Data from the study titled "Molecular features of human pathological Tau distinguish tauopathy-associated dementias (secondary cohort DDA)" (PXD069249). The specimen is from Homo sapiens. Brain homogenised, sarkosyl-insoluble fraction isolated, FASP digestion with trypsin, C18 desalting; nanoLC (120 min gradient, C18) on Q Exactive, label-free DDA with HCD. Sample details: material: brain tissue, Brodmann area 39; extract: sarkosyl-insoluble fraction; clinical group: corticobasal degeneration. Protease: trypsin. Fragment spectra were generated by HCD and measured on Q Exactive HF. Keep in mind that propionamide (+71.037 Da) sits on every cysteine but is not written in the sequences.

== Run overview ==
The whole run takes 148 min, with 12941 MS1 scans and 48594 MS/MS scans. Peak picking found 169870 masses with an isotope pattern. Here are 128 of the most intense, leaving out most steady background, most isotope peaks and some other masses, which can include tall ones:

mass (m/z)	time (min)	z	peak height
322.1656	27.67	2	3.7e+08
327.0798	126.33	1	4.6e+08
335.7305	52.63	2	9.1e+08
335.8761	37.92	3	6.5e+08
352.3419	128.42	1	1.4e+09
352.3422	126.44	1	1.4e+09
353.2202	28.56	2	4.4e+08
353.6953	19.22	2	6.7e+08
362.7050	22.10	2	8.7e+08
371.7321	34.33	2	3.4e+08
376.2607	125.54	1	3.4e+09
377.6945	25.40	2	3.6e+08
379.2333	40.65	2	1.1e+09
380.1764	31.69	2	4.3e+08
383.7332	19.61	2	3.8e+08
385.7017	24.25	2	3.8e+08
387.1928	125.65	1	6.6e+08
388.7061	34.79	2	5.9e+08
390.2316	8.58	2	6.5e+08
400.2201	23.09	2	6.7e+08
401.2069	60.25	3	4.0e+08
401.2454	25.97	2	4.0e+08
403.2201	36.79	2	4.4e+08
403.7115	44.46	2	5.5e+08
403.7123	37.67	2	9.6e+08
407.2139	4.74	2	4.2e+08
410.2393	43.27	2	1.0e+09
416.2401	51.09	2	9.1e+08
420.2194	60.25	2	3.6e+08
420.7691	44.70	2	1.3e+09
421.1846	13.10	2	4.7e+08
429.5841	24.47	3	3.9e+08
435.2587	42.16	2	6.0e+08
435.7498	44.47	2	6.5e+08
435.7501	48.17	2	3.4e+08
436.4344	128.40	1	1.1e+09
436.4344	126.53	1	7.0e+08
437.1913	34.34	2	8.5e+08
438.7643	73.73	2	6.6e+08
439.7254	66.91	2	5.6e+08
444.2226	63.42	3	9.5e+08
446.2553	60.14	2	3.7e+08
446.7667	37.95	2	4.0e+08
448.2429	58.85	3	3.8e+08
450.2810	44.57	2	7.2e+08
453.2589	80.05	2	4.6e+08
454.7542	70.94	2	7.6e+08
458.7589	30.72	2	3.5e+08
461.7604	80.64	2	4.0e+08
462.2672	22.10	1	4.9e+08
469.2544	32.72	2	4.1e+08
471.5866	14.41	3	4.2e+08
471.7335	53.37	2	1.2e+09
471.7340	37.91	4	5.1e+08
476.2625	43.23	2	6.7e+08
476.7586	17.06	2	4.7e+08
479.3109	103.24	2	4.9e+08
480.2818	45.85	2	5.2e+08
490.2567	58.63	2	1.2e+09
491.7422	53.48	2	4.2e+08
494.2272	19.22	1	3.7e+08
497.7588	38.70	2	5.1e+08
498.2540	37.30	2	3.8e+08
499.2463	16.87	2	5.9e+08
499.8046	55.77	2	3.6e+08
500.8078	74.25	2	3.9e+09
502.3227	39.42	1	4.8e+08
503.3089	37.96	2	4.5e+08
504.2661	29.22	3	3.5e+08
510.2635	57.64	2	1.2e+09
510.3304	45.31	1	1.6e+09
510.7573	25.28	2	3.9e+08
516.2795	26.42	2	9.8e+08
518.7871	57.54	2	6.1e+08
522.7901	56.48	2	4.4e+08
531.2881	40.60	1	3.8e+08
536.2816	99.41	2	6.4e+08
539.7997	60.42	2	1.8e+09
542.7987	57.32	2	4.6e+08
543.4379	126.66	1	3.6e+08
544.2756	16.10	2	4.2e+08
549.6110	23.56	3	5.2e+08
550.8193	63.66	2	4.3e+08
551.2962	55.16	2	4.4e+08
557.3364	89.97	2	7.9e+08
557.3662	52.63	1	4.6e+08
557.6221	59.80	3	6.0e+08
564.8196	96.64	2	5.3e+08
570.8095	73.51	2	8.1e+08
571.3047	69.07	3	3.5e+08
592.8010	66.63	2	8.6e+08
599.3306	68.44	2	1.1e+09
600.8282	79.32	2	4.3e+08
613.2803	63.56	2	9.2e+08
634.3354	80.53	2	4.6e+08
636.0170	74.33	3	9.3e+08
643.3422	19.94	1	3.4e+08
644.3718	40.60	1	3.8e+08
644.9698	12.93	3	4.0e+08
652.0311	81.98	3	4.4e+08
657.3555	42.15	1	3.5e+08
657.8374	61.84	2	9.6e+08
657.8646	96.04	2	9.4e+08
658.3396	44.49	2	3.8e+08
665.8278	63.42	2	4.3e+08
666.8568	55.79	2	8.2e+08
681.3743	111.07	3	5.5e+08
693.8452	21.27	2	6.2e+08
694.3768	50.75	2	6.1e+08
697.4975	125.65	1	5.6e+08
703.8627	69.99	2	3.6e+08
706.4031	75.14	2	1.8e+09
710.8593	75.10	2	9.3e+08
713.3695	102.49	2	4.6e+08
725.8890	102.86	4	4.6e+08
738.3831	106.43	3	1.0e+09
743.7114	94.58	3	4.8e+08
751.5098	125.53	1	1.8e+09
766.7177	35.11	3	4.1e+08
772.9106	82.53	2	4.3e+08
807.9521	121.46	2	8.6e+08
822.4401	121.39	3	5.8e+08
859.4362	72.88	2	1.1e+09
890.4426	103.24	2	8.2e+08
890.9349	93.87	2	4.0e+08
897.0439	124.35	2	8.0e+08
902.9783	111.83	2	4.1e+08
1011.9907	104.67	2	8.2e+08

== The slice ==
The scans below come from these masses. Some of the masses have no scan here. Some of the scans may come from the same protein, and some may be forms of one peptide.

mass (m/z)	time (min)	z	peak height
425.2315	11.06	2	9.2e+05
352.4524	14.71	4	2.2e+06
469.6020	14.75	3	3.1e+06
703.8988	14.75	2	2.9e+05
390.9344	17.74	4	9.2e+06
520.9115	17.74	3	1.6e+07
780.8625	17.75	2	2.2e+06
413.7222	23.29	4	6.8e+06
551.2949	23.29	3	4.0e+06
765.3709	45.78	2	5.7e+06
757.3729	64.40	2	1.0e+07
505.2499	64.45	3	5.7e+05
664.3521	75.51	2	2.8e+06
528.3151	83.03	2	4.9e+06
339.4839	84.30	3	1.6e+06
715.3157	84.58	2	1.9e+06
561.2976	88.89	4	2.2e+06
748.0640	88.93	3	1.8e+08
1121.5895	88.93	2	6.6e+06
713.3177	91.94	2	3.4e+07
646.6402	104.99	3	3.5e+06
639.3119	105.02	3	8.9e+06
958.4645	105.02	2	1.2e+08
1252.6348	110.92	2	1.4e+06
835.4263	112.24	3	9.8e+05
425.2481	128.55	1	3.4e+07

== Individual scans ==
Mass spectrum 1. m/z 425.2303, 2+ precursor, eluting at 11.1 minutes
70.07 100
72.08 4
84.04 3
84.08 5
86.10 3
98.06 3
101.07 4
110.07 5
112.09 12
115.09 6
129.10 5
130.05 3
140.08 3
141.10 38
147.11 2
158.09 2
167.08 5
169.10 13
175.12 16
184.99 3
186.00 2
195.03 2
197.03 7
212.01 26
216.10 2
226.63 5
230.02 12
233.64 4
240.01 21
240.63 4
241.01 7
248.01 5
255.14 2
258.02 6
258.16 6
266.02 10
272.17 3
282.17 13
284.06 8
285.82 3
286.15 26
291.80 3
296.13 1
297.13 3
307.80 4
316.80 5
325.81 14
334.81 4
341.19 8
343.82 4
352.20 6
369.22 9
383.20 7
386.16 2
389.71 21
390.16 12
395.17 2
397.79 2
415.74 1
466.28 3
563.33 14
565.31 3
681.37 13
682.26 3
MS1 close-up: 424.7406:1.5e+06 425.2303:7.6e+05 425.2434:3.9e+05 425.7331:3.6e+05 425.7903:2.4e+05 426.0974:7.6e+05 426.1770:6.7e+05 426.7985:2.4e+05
Fragment ions: 175.12 = y1 +R, 272.17 = y2 +P, 369.22 = y3 +P, 681.37 = y6 +PSQ, 341.19 = y6²⁺, 389.71 = y7²⁺ +P, 169.10 = b2 +AP, 158.09 = y1-NH3, 255.14 = y2-NH3, 352.20 = y3-NH3, 240.63 = y4-NH3²⁺, 141.10 = a2, 216.10 = int SQ, 70.07 = immonium P, 84.04 = immonium Q-NH3, 101.07 = immonium Q, 112.09 = immonium R-NH3
Proposed peptide: APPSQPPR
Reliability: 90%

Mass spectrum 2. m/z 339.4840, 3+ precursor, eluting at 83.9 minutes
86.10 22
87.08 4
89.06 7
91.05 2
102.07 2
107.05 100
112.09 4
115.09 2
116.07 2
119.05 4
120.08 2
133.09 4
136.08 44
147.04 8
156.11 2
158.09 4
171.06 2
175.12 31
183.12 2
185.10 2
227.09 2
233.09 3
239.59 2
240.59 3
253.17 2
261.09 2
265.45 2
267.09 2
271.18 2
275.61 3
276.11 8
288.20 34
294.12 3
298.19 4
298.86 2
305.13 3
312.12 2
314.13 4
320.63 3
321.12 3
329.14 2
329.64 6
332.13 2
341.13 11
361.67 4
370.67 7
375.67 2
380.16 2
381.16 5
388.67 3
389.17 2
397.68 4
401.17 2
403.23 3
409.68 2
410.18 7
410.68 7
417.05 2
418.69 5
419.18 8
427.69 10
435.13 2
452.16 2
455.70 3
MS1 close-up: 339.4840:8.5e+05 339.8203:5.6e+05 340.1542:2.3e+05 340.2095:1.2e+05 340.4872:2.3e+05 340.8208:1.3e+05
Fragment ions: none made
Proposed peptide: unassigned

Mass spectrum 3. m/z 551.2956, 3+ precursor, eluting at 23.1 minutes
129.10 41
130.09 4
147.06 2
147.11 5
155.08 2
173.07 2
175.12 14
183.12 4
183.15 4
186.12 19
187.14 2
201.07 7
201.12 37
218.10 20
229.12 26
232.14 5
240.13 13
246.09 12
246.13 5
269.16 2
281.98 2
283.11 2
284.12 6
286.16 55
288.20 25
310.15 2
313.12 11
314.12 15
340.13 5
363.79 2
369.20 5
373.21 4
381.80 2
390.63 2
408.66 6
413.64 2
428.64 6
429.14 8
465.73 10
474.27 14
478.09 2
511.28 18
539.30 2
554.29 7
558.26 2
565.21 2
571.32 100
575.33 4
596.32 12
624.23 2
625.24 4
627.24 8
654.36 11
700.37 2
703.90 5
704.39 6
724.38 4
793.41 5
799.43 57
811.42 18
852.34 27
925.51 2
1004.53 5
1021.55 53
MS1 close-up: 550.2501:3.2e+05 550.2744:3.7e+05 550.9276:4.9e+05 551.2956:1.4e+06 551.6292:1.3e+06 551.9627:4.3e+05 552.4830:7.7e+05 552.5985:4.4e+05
Fragment ions: 175.12 = y1 +R, 232.14 = y2 +G, 369.20 = y3 +H, 539.30 = y5 +GI, 596.32 = y6 +G, 724.38 = y7 +Q, 811.42 = y8 +S, 1021.55 = y10 +PI, 511.28 = y10²⁺, 575.33 = y11²⁺ +K, 654.36 = y13²⁺ +TG, 703.90 = y14²⁺ +V, 246.09 = b2 +AC, 793.41 = y8-H2O, 1004.53 = y10-NH3, 218.10 = a2, 704.39 = y14²⁺ 13C
Proposed peptide: ACVTGKPISQGGIHGR
Reliability: 99%

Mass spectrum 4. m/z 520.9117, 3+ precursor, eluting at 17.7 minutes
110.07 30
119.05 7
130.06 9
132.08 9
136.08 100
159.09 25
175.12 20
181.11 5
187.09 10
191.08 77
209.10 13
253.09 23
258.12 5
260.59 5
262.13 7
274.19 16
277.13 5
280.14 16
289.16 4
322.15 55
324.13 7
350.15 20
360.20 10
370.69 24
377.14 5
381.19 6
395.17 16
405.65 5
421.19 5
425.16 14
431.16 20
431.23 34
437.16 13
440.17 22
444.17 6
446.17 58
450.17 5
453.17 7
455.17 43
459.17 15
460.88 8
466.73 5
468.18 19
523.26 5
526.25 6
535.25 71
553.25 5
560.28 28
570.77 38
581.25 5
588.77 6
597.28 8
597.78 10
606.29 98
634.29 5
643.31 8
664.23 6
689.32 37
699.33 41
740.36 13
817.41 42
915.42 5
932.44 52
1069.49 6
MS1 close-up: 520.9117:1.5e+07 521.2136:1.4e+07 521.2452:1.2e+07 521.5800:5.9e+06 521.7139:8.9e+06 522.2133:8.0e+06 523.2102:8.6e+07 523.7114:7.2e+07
Fragment ions: 175.12 = y1 +R, 289.16 = y2 +N, 360.20 = y3 +A, 431.23 = y4 +A, 560.28 = y5 +E, 689.32 = y6 +E, 817.41 = y7 +K, 932.44 = y8 +D, 466.73 = y8²⁺, 1069.49 = y9 +H, 535.25 = y9²⁺, 570.77 = y10²⁺ +A, 606.29 = y11²⁺ +A, 699.33 = y12²⁺ +W, 350.15 = b2 +YW, 421.19 = b3 +A, 915.42 = y8-NH3, 526.25 = y9-H2O²⁺, 597.28 = y11-H2O²⁺, 322.15 = a2, 181.11 = int AH-CO, 209.10 = int AH, 253.09 = int HD, 258.12 = int WA, 280.14 = int AAH, 324.13 = int AHD, 381.19 = int HDK, 395.17 = int AAHD, 110.07 = immonium H, 136.08 = immonium Y, 159.09 = immonium W, 597.78 = y11-H2O²⁺ 13C
Proposed peptide: YWAAHDKEEAANR
Reliability: 99%

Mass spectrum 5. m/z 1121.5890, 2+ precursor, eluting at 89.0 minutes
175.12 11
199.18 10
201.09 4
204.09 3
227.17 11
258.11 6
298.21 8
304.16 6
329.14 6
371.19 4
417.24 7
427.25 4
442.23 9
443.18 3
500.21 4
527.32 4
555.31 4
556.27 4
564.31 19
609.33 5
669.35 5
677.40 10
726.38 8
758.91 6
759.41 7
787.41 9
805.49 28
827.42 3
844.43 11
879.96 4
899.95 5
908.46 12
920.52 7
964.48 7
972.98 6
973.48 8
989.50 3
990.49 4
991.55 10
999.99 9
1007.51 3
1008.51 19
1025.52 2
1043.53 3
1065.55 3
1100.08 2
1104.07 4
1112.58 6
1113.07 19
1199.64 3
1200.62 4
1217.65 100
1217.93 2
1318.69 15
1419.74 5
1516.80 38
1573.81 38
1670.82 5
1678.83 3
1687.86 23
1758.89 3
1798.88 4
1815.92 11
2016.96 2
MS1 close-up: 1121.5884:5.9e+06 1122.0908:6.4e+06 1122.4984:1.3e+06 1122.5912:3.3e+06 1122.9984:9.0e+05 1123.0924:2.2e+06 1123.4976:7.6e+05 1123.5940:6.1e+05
Fragment ions: 175.12 = y1 +R, 304.16 = y2 +E, 417.24 = y3 +L, 564.31 = y4 +F, 677.40 = y5 +I, 805.49 = y6 +K, 920.52 = y7 +D, 991.55 = y8 +A, 1217.65 = y10 +PE, 609.33 = y10²⁺, 1318.69 = y11 +T, 1419.74 = y12 +T, 1516.80 = y13 +P, 1573.81 = y14 +G, 787.41 = y14²⁺, 1687.86 = y15 +N, 844.43 = y15²⁺, 1758.89 = y16 +A, 879.96 = y16²⁺, 1815.92 = y17 +G, 908.46 = y17²⁺, 972.98 = y18²⁺ +E, 1008.51 = y19²⁺ +A, 227.17 = b2 +II, 298.21 = b3 +A, 427.25 = b4 +E, 555.31 = b6 +GA, 669.35 = b7 +N, 726.38 = b8 +G, 1025.52 = b11 +PTT, 1199.64 = y10-H2O, 1200.62 = y10-NH3, 1670.82 = y15-NH3, 1798.88 = y17-NH3, 899.95 = y17-NH3²⁺, 964.48 = y18-NH3²⁺, 999.99 = y19-NH3²⁺, 1007.51 = b11-H2O, 199.18 = a2, 527.32 = a6, 1112.58 = precursor-H2O²⁺, 1113.07 = precursor-NH3²⁺, 201.09 = int AE, 258.11 = int AEG, 329.14 = int AEGA, 371.19 = int IAEG, 973.48 = y18²⁺ 13C
Proposed peptide: IIAEGANGPTTPEADKIFLER
Reliability: 99%

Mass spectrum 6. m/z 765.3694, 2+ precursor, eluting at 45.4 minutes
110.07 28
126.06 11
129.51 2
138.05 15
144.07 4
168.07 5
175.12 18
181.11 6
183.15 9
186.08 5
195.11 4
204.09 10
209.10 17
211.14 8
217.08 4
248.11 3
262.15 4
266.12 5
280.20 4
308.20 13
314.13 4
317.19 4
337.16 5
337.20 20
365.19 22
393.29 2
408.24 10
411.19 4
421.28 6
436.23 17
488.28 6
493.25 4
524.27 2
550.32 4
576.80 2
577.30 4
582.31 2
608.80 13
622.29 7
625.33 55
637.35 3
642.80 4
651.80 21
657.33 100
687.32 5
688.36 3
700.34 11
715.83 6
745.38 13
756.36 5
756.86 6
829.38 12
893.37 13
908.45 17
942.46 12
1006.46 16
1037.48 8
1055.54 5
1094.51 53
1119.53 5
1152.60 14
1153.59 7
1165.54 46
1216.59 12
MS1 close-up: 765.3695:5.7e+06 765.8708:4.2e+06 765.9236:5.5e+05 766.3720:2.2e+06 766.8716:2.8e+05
Fragment ions: none made
Proposed peptide: no confident match

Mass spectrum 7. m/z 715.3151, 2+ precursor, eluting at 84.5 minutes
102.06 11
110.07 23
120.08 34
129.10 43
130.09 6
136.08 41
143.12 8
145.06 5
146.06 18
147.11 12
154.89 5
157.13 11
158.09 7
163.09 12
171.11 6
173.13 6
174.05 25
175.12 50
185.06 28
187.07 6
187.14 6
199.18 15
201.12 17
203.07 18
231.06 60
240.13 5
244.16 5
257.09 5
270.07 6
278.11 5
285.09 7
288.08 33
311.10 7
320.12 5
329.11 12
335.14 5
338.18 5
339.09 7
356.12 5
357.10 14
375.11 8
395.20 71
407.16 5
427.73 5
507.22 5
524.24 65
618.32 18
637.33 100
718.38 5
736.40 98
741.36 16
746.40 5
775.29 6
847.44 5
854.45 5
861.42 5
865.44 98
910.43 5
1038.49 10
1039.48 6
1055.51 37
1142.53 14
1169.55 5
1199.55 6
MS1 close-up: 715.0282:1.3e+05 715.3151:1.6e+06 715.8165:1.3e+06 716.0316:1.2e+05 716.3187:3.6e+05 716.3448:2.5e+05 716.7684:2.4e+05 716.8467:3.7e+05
Fragment ions: 175.12 = y1 +R, 338.18 = y2 +Y, 395.20 = y3 +G, 524.24 = y4 +E, 637.33 = y5 +I, 736.40 = y6 +V, 865.44 = y7 +E, 1055.51 = y8 +W(+3.99), 1142.53 = y9 +S, 1199.55 = y10 +G, 231.06 = b2 +DD, 288.08 = b3 +G, 375.11 = b4 +S, 158.09 = y1-NH3, 507.22 = y4-NH3, 718.38 = y6-H2O, 1038.49 = y8-NH3, 270.07 = b3-H2O, 357.10 = b4-H2O, 775.29 = b7-H2O, 203.07 = a2, 145.06 = int GS, 187.07 = int EG, 278.11 = int SW(+3.99), 320.12 = int W(+3.99)E, 335.14 = int GSW(+3.99), 407.16 = int SW(+3.99)E, 102.06 = immonium E, 136.08 = immonium Y
Proposed peptide: DDGSW(+3.99)EVIEGYR
Reliability: 90%

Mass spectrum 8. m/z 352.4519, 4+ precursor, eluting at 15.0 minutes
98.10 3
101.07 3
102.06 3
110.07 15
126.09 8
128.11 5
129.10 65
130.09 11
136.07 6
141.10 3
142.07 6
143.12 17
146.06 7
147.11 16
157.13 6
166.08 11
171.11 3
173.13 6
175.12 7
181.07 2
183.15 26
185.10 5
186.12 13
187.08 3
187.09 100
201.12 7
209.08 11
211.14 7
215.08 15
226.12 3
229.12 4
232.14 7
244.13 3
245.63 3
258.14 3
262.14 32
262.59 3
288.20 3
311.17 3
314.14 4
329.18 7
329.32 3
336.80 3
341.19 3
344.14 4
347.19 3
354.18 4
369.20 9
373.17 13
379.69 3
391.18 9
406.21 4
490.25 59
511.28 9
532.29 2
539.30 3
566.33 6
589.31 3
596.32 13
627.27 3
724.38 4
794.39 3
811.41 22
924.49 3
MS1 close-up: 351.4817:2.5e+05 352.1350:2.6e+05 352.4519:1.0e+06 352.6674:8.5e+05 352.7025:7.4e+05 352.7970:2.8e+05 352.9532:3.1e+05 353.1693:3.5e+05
Compared with scan 3, the neutral mass is about 245.09 Da lighter. Shared peaks include scan 3's y1, y2, y3, y5, y6, y7, y8 and y10²⁺.
Fragment ions: 175.12 = y1 +R, 232.14 = y2 +G, 369.20 = y3 +H, 185.10 = y3²⁺, 539.30 = y5 +GI, 596.32 = y6 +G, 724.38 = y7 +Q, 811.41 = y8 +S, 406.21 = y8²⁺, 924.49 = y9 +I, 511.28 = y10²⁺ +P, 341.19 = y10³⁺, 201.12 = b2 +VT, 258.14 = b3 +G, 354.18 = y7-NH3²⁺, 794.39 = y8-NH3, 173.13 = a2, 101.07 = immonium Q, 110.07 = immonium H
Proposed peptide: VTGKPISQGGIHGR
Reliability: 99%

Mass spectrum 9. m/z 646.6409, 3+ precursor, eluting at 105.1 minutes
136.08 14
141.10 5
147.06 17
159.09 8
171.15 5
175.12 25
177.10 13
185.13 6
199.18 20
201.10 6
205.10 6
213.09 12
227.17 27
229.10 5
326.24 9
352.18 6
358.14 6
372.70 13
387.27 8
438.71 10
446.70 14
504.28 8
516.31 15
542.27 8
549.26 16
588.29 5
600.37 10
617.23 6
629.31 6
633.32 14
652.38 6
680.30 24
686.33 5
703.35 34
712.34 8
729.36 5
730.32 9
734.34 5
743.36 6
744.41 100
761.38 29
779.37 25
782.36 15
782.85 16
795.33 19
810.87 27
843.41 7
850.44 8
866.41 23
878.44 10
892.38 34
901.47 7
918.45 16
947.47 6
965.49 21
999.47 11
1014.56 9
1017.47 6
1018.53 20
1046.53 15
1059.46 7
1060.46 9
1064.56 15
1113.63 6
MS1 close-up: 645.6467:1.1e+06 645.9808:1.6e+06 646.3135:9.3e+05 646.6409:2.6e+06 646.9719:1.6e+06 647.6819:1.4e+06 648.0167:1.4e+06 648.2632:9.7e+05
Fragment ions: 175.12 = y1 +R, 549.26 = y5, 680.30 = y6 +M, 795.33 = y7 +D, 892.38 = y8 +P, 446.70 = y8²⁺, 1060.46 = y10 +PA, 782.36 = y15²⁺, 810.87 = y16²⁺ +G, 205.10 = b2 +GF, 779.37 = b8, 878.44 = b9 +V, 1046.53 = b11 +PA, 177.10 = a2, 850.44 = a9, 1018.53 = a11, 782.85 = y15²⁺ 13C
Proposed peptide: GFIGPGIDVPAPDMSTGER + a sodium ion in place of a proton (+21.982 Da) (site open)
Reliability: 90%

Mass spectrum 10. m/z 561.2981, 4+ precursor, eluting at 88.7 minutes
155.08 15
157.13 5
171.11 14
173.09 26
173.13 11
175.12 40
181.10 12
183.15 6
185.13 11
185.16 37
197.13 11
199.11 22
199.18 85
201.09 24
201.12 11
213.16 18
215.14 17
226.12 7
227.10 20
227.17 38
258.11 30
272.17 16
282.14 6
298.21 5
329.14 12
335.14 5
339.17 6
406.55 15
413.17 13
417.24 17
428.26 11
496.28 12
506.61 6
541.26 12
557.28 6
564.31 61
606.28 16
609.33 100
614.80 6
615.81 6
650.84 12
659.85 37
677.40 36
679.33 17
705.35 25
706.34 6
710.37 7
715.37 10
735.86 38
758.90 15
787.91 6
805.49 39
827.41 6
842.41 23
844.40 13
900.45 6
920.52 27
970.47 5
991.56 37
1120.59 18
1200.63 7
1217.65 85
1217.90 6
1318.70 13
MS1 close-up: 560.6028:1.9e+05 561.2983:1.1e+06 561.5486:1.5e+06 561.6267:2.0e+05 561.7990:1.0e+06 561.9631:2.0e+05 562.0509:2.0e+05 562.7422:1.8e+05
The same neutral mass as scan 5, at another charge and at about the same time. The peaks in common include scan 5's y4, y5, y6, y7, y8, y10, y10²⁺ and y11.
Fragment ions: 175.12 = y1 +R, 417.24 = y3 +LE, 564.31 = y4 +F, 677.40 = y5 +I, 805.49 = y6 +K, 920.52 = y7 +D, 991.56 = y8 +A, 496.28 = y8²⁺, 1120.59 = y9 +E, 1217.65 = y10 +P, 609.33 = y10²⁺, 406.55 = y10³⁺, 1318.70 = y11 +T, 659.85 = y11²⁺, 710.37 = y12²⁺ +T, 758.90 = y13²⁺ +P, 227.17 = b2 +II, 298.21 = b3 +A, 1200.63 = y10-NH3, 650.84 = y11-H2O²⁺, 199.18 = a2, 155.08 = int GP, 157.13 = int IA-CO, 171.11 = int PT-CO, 173.09 = int AE-CO, 181.10 = int PT-H2O, 185.13 = int IA, 199.11 = int PT, 201.09 = int AE, 227.10 = int PE, 258.11 = int AEG, 329.14 = int AEGA, 413.17 = int PEAD, 541.26 = int PEADK
Proposed peptide: IIAEGANGPTTPEADKIFLER
Reliability: 99%

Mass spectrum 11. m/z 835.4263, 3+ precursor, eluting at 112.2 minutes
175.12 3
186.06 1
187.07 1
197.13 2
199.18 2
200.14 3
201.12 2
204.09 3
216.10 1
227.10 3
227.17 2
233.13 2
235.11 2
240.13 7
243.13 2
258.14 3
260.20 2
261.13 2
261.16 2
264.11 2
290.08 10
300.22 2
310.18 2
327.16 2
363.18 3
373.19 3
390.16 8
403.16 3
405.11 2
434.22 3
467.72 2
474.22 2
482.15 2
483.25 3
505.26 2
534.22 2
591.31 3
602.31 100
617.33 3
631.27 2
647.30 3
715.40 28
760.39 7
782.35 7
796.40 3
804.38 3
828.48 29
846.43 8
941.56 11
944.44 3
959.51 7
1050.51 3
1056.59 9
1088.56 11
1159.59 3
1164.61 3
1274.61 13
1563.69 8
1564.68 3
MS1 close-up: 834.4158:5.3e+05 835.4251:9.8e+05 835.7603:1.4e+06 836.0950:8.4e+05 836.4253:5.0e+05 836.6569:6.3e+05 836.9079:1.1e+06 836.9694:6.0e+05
Fragment ions: 363.18 = y3 +SEK, 434.22 = y4 +A, 505.26 = y5 +A, 602.31 = y6 +P, 715.40 = y7 +I, 828.48 = y8 +L, 941.56 = y9 +I, 1056.59 = y10 +D, 200.14 = b2 +AK, 846.43 = b8, 959.51 = b9 +L, 1088.56 = b10 +E, 1159.59 = b11 +A, 1274.61 = b12 +D, 1563.69 = b14 +CD, 782.35 = b14²⁺, 258.14 = y2-H2O, 187.07 = int EG, 199.18 = int IL-CO, 201.12 = int SI, 227.17 = int IL, 240.13 = int PAA, 243.13 = int LE, 290.08 = int DC, 327.16 = int PAAS, 390.16 = int PYE, 403.16 = int CDI, 405.11 = int DCD, 534.22 = int PYEGS, 647.30 = int PYEGSI
Proposed peptide: AKPYEGSILEADCDILIPAASEK
Reliability: 99%

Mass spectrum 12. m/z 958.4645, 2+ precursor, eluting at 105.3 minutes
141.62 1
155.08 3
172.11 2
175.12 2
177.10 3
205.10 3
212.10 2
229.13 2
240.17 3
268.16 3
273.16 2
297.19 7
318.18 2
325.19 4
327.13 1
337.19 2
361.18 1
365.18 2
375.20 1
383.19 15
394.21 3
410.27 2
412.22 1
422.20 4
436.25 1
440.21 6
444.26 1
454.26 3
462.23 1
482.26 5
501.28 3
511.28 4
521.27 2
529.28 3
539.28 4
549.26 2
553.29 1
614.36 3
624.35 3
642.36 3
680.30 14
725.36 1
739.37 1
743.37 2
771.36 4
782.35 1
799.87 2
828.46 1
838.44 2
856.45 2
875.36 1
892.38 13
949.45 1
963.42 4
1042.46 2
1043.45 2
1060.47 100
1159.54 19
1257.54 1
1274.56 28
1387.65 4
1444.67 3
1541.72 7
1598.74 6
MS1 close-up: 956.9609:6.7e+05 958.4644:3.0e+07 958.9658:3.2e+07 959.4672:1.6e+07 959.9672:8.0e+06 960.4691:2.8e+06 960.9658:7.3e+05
Against scan 9, this peptide measures about 21.99 Da lighter. Recurring here: scan 9's b2, y1, y5, y6, y8 and y10. Moved by the same mass, divided by the ion's charge: that scan's b9 to 856.45, y15²⁺ to 771.36, y16²⁺ to 799.87.
Fragment ions: 175.12 = y1 +R, 361.18 = y3 +GE, 462.23 = y4 +T, 549.26 = y5 +S, 680.30 = y6 +M, 892.38 = y8 +PD, 963.42 = y9 +A, 1060.47 = y10 +P, 1159.54 = y11 +V, 1274.56 = y12 +D, 1387.65 = y13 +I, 1444.67 = y14 +G, 1541.72 = y15 +P, 771.36 = y15²⁺, 1598.74 = y16 +G, 799.87 = y16²⁺, 205.10 = b2 +GF, 318.18 = b3 +I, 375.20 = b4 +G, 529.28 = b6 +PG, 642.36 = b7 +I, 856.45 = b9 +DV, 875.36 = y8-NH3, 1042.46 = y10-H2O, 1043.45 = y10-NH3, 1257.54 = y12-NH3, 624.35 = b7-H2O, 739.37 = b8-H2O, 838.44 = b9-H2O, 177.10 = a2, 501.28 = a6, 614.36 = a7, 828.46 = a9, 949.45 = precursor-H2O²⁺, 212.10 = int GPG, 268.16 = int IGP, 325.19 = int IGPG, 383.19 = int PGID, 482.26 = int PGIDV
Proposed peptide: GFIGPGIDVPAPDMSTGER
Reliability: 99%

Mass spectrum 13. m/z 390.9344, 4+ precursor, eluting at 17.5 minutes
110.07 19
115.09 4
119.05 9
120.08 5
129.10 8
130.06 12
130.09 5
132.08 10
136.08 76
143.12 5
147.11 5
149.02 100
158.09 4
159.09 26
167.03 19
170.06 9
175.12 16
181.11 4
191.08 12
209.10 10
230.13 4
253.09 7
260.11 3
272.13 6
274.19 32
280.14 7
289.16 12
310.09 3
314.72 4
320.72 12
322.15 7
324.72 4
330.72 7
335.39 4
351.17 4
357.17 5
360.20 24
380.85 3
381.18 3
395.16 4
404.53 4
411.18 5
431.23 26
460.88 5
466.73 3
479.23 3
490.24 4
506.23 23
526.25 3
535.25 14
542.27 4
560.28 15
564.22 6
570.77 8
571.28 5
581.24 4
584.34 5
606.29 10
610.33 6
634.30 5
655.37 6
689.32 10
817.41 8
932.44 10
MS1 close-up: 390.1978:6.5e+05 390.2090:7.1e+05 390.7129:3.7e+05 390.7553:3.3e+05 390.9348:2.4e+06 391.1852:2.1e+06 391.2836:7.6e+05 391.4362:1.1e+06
The same neutral mass as scan 4, at another charge and at about the same time. The peaks in common include that scan's y4, y5, y6, y7, y8, y9²⁺, y10²⁺ and y11²⁺.
Fragment ions: 175.12 = y1 +R, 289.16 = y2 +N, 360.20 = y3 +A, 431.23 = y4 +A, 560.28 = y5 +E, 689.32 = y6 +E, 817.41 = y7 +K, 932.44 = y8 +D, 535.25 = y9²⁺ +H, 357.17 = y9³⁺, 570.77 = y10²⁺ +A, 380.85 = y10³⁺, 606.29 = y11²⁺ +A, 404.53 = y11³⁺, 158.09 = y1-NH3, 272.13 = y2-NH3, 542.27 = y5-H2O, 526.25 = y9-H2O²⁺, 322.15 = a2, 181.11 = int AH-CO, 209.10 = int AH, 253.09 = int HD, 280.14 = int AAH, 395.16 = int AAHD, 110.07 = immonium H, 136.08 = immonium Y, 159.09 = immonium W, 381.18 = y10³⁺ 13C
Proposed peptide: YWAAHDKEEAANR
Reliability: 99%

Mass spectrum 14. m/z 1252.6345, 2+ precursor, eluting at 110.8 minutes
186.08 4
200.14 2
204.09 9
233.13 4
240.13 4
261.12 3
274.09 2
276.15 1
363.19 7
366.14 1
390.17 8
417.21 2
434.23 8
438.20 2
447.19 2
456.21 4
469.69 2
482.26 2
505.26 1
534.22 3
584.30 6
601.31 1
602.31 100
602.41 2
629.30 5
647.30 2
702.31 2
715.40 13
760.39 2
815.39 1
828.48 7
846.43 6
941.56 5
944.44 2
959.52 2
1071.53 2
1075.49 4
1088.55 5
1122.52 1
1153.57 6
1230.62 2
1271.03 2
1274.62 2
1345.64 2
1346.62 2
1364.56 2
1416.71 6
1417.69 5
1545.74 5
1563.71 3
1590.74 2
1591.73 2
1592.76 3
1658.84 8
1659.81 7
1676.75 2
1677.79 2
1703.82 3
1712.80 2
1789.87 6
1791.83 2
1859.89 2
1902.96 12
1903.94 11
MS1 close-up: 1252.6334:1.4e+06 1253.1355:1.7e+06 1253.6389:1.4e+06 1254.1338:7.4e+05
The same neutral mass as scan 11, at another charge. The peaks in common include that scan's b14, y3, y4, y5, y6, y7, y8 and y9.
Fragment ions: 276.15 = y2 +EK, 363.19 = y3 +S, 434.23 = y4 +A, 505.26 = y5 +A, 602.31 = y6 +P, 715.40 = y7 +I, 828.48 = y8 +L, 941.56 = y9 +I, 1230.62 = y11 +CD, 1416.71 = y13 +AD, 1545.74 = y14 +E, 1658.84 = y15 +L, 200.14 = b2 +AK, 846.43 = b8, 959.52 = b9 +L, 1088.55 = b10 +E, 1274.62 = b12 +AD, 1563.71 = b14 +CD, 1789.87 = b16 +IL, 1902.96 = b17 +I, 1071.53 = b20²⁺ +PAA, 584.30 = y6-H2O, 629.30 = b6-NH3, 233.13 = int PY-CO, 240.13 = int PAA, 261.12 = int PY, 390.17 = int PYE, 447.19 = int PYEG, 456.21 = int PAASE, 534.22 = int PYEGS, 647.30 = int PYEGSI
Proposed peptide: AKPYEGSILEADCDILIPAASEK
Reliability: 99%

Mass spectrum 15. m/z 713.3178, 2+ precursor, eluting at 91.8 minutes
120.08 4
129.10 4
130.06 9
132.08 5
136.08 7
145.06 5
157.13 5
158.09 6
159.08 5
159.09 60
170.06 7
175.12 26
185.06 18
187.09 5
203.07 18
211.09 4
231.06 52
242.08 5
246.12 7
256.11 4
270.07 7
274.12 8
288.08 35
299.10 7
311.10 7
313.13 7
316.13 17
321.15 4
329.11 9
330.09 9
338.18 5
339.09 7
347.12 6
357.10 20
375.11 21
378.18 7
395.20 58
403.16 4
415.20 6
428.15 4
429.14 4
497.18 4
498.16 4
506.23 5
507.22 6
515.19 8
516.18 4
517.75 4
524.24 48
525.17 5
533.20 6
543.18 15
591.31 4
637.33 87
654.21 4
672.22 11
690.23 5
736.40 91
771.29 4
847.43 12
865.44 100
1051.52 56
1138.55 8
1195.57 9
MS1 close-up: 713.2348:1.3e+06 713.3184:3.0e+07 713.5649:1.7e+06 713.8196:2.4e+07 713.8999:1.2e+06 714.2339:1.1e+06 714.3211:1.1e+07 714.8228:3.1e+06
Compared with scan 7, the neutral mass is about 3.99 Da lighter. The peaks in common include that scan's b4, y1, y2, y3, y4, y5, y6 and y7. Moved by the same mass: that scan's y8 to 1051.52, y9 to 1138.55, y10 to 1195.57.
Fragment ions: 175.12 = y1 +R, 338.18 = y2 +Y, 395.20 = y3 +G, 524.24 = y4 +E, 637.33 = y5 +I, 736.40 = y6 +V, 865.44 = y7 +E, 1051.52 = y8 +W, 1138.55 = y9 +S, 1195.57 = y10 +G, 231.06 = b2 +DD, 288.08 = b3 +G, 375.11 = b4 +S, 690.23 = b6 +WE, 158.09 = y1-NH3, 321.15 = y2-NH3, 378.18 = y3-NH3, 506.23 = y4-H2O, 507.22 = y4-NH3, 847.43 = y7-H2O, 517.75 = y8-NH3²⁺, 270.07 = b3-H2O, 357.10 = b4-H2O, 543.18 = b5-H2O, 672.22 = b6-H2O, 771.29 = b7-H2O, 203.07 = a2, 347.12 = a4, 145.06 = int GS, 246.12 = int SW-CO, 256.11 = int SW-H2O, 274.12 = int SW, 316.13 = int WE, 403.16 = int SWE, 415.20 = int WEV, 136.08 = immonium Y, 159.09 = immonium W
Proposed peptide: DDGSWEVIEGYR
Reliability: 99%

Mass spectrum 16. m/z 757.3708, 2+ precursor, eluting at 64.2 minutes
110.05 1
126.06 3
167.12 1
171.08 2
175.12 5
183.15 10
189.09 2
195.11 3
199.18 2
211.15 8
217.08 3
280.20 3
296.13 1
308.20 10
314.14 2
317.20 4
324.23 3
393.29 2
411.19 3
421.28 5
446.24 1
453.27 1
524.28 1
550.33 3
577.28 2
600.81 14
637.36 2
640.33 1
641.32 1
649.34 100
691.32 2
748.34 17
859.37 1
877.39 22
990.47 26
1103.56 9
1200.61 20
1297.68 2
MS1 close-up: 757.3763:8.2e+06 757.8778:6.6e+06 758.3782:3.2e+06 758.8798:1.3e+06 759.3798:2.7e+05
Fragment ions: 175.12 = y1 +R, 317.20 = y3 +AA, 446.24 = y4 +E, 577.28 = y5 +M, 691.32 = y6 +N, 748.34 = y7 +G, 877.39 = y8 +E, 990.47 = y9 +I, 1103.56 = y10 +I, 1200.61 = y11 +P, 600.81 = y11²⁺, 649.34 = y12²⁺ +P, 217.08 = b2 +TD, 314.14 = b3 +P, 411.19 = b4 +P, 524.28 = b5 +I, 637.36 = b6 +I, 859.37 = y8-H2O, 640.33 = y12-H2O²⁺, 296.13 = b3-H2O, 189.09 = a2, 167.12 = int PP-CO, 183.15 = int PI-CO, 195.11 = int PP, 211.15 = int PI, 308.20 = int PPI, 324.23 = int PII, 421.28 = int PPII, 453.27 = int PIIE, 550.33 = int PPIIE
Proposed peptide: TDPPIIEGNMEAAR
Reliability: 99%

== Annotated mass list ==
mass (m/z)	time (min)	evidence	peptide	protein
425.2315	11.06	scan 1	APPSQPPR	CNTN1
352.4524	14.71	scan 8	VTGKPISQGGIHGR	GLUD1 (or a close relative)
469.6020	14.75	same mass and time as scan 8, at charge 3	VTGKPISQGGIHGR	GLUD1 (or a close relative)
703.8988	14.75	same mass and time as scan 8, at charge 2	VTGKPISQGGIHGR	GLUD1 (or a close relative)
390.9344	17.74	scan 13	YWAAHDKEEAANR	CNTN1
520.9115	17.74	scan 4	YWAAHDKEEAANR	CNTN1
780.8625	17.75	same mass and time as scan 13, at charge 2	YWAAHDKEEAANR	CNTN1
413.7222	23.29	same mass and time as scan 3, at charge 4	ACVTGKPISQGGIHGR	GLUD1 (or a close relative)
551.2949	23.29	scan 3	ACVTGKPISQGGIHGR	GLUD1 (or a close relative)
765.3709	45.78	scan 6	unassigned	-
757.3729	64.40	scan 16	TDPPIIEGNMEAAR	CNTN1
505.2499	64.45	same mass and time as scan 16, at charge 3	TDPPIIEGNMEAAR	CNTN1
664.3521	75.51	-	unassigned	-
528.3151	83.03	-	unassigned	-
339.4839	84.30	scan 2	unassigned	-
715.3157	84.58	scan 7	DDGSW(+3.99)EVIEGYR	GLUD1 (or a close relative)
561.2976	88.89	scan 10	IIAEGANGPTTPEADKIFLER	GLUD1 (or a close relative)
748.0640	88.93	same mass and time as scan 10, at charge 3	IIAEGANGPTTPEADKIFLER	GLUD1 (or a close relative)
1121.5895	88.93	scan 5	IIAEGANGPTTPEADKIFLER	GLUD1 (or a close relative)
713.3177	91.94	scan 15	DDGSWEVIEGYR	GLUD1 (or a close relative)
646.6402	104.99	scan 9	GFIGPGIDVPAPDMSTGER with a sodium ion in place of a proton (+21.982 Da); the site is not settled	GLUD1
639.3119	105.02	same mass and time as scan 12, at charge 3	GFIGPGIDVPAPDMSTGER	GLUD1
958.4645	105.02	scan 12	GFIGPGIDVPAPDMSTGER	GLUD1
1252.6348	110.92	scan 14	AKPYEGSILEADCDILIPAASEK	GLUD1
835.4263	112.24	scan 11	AKPYEGSILEADCDILIPAASEK	GLUD1
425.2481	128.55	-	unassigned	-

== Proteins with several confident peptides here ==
- Scans 1, 4, 13 and 16: 3 peptides of Contactin-1 (CNTN1, Q12860). These scans cover residues 654-667, 844-856 and 903-910 of its 1018 residues.
- Scans 3, 5, 7, 8, 9, 10, 11, 12, 14 and 15: 6 peptides of Glutamate dehydrogenase 1, mitochondrial (GLUD1, P00367). These scans cover residues 125-136, 213-231, 253-268, 364-386 and 400-420 of its 558 residues. 4 of the peptides could also come from a close relative.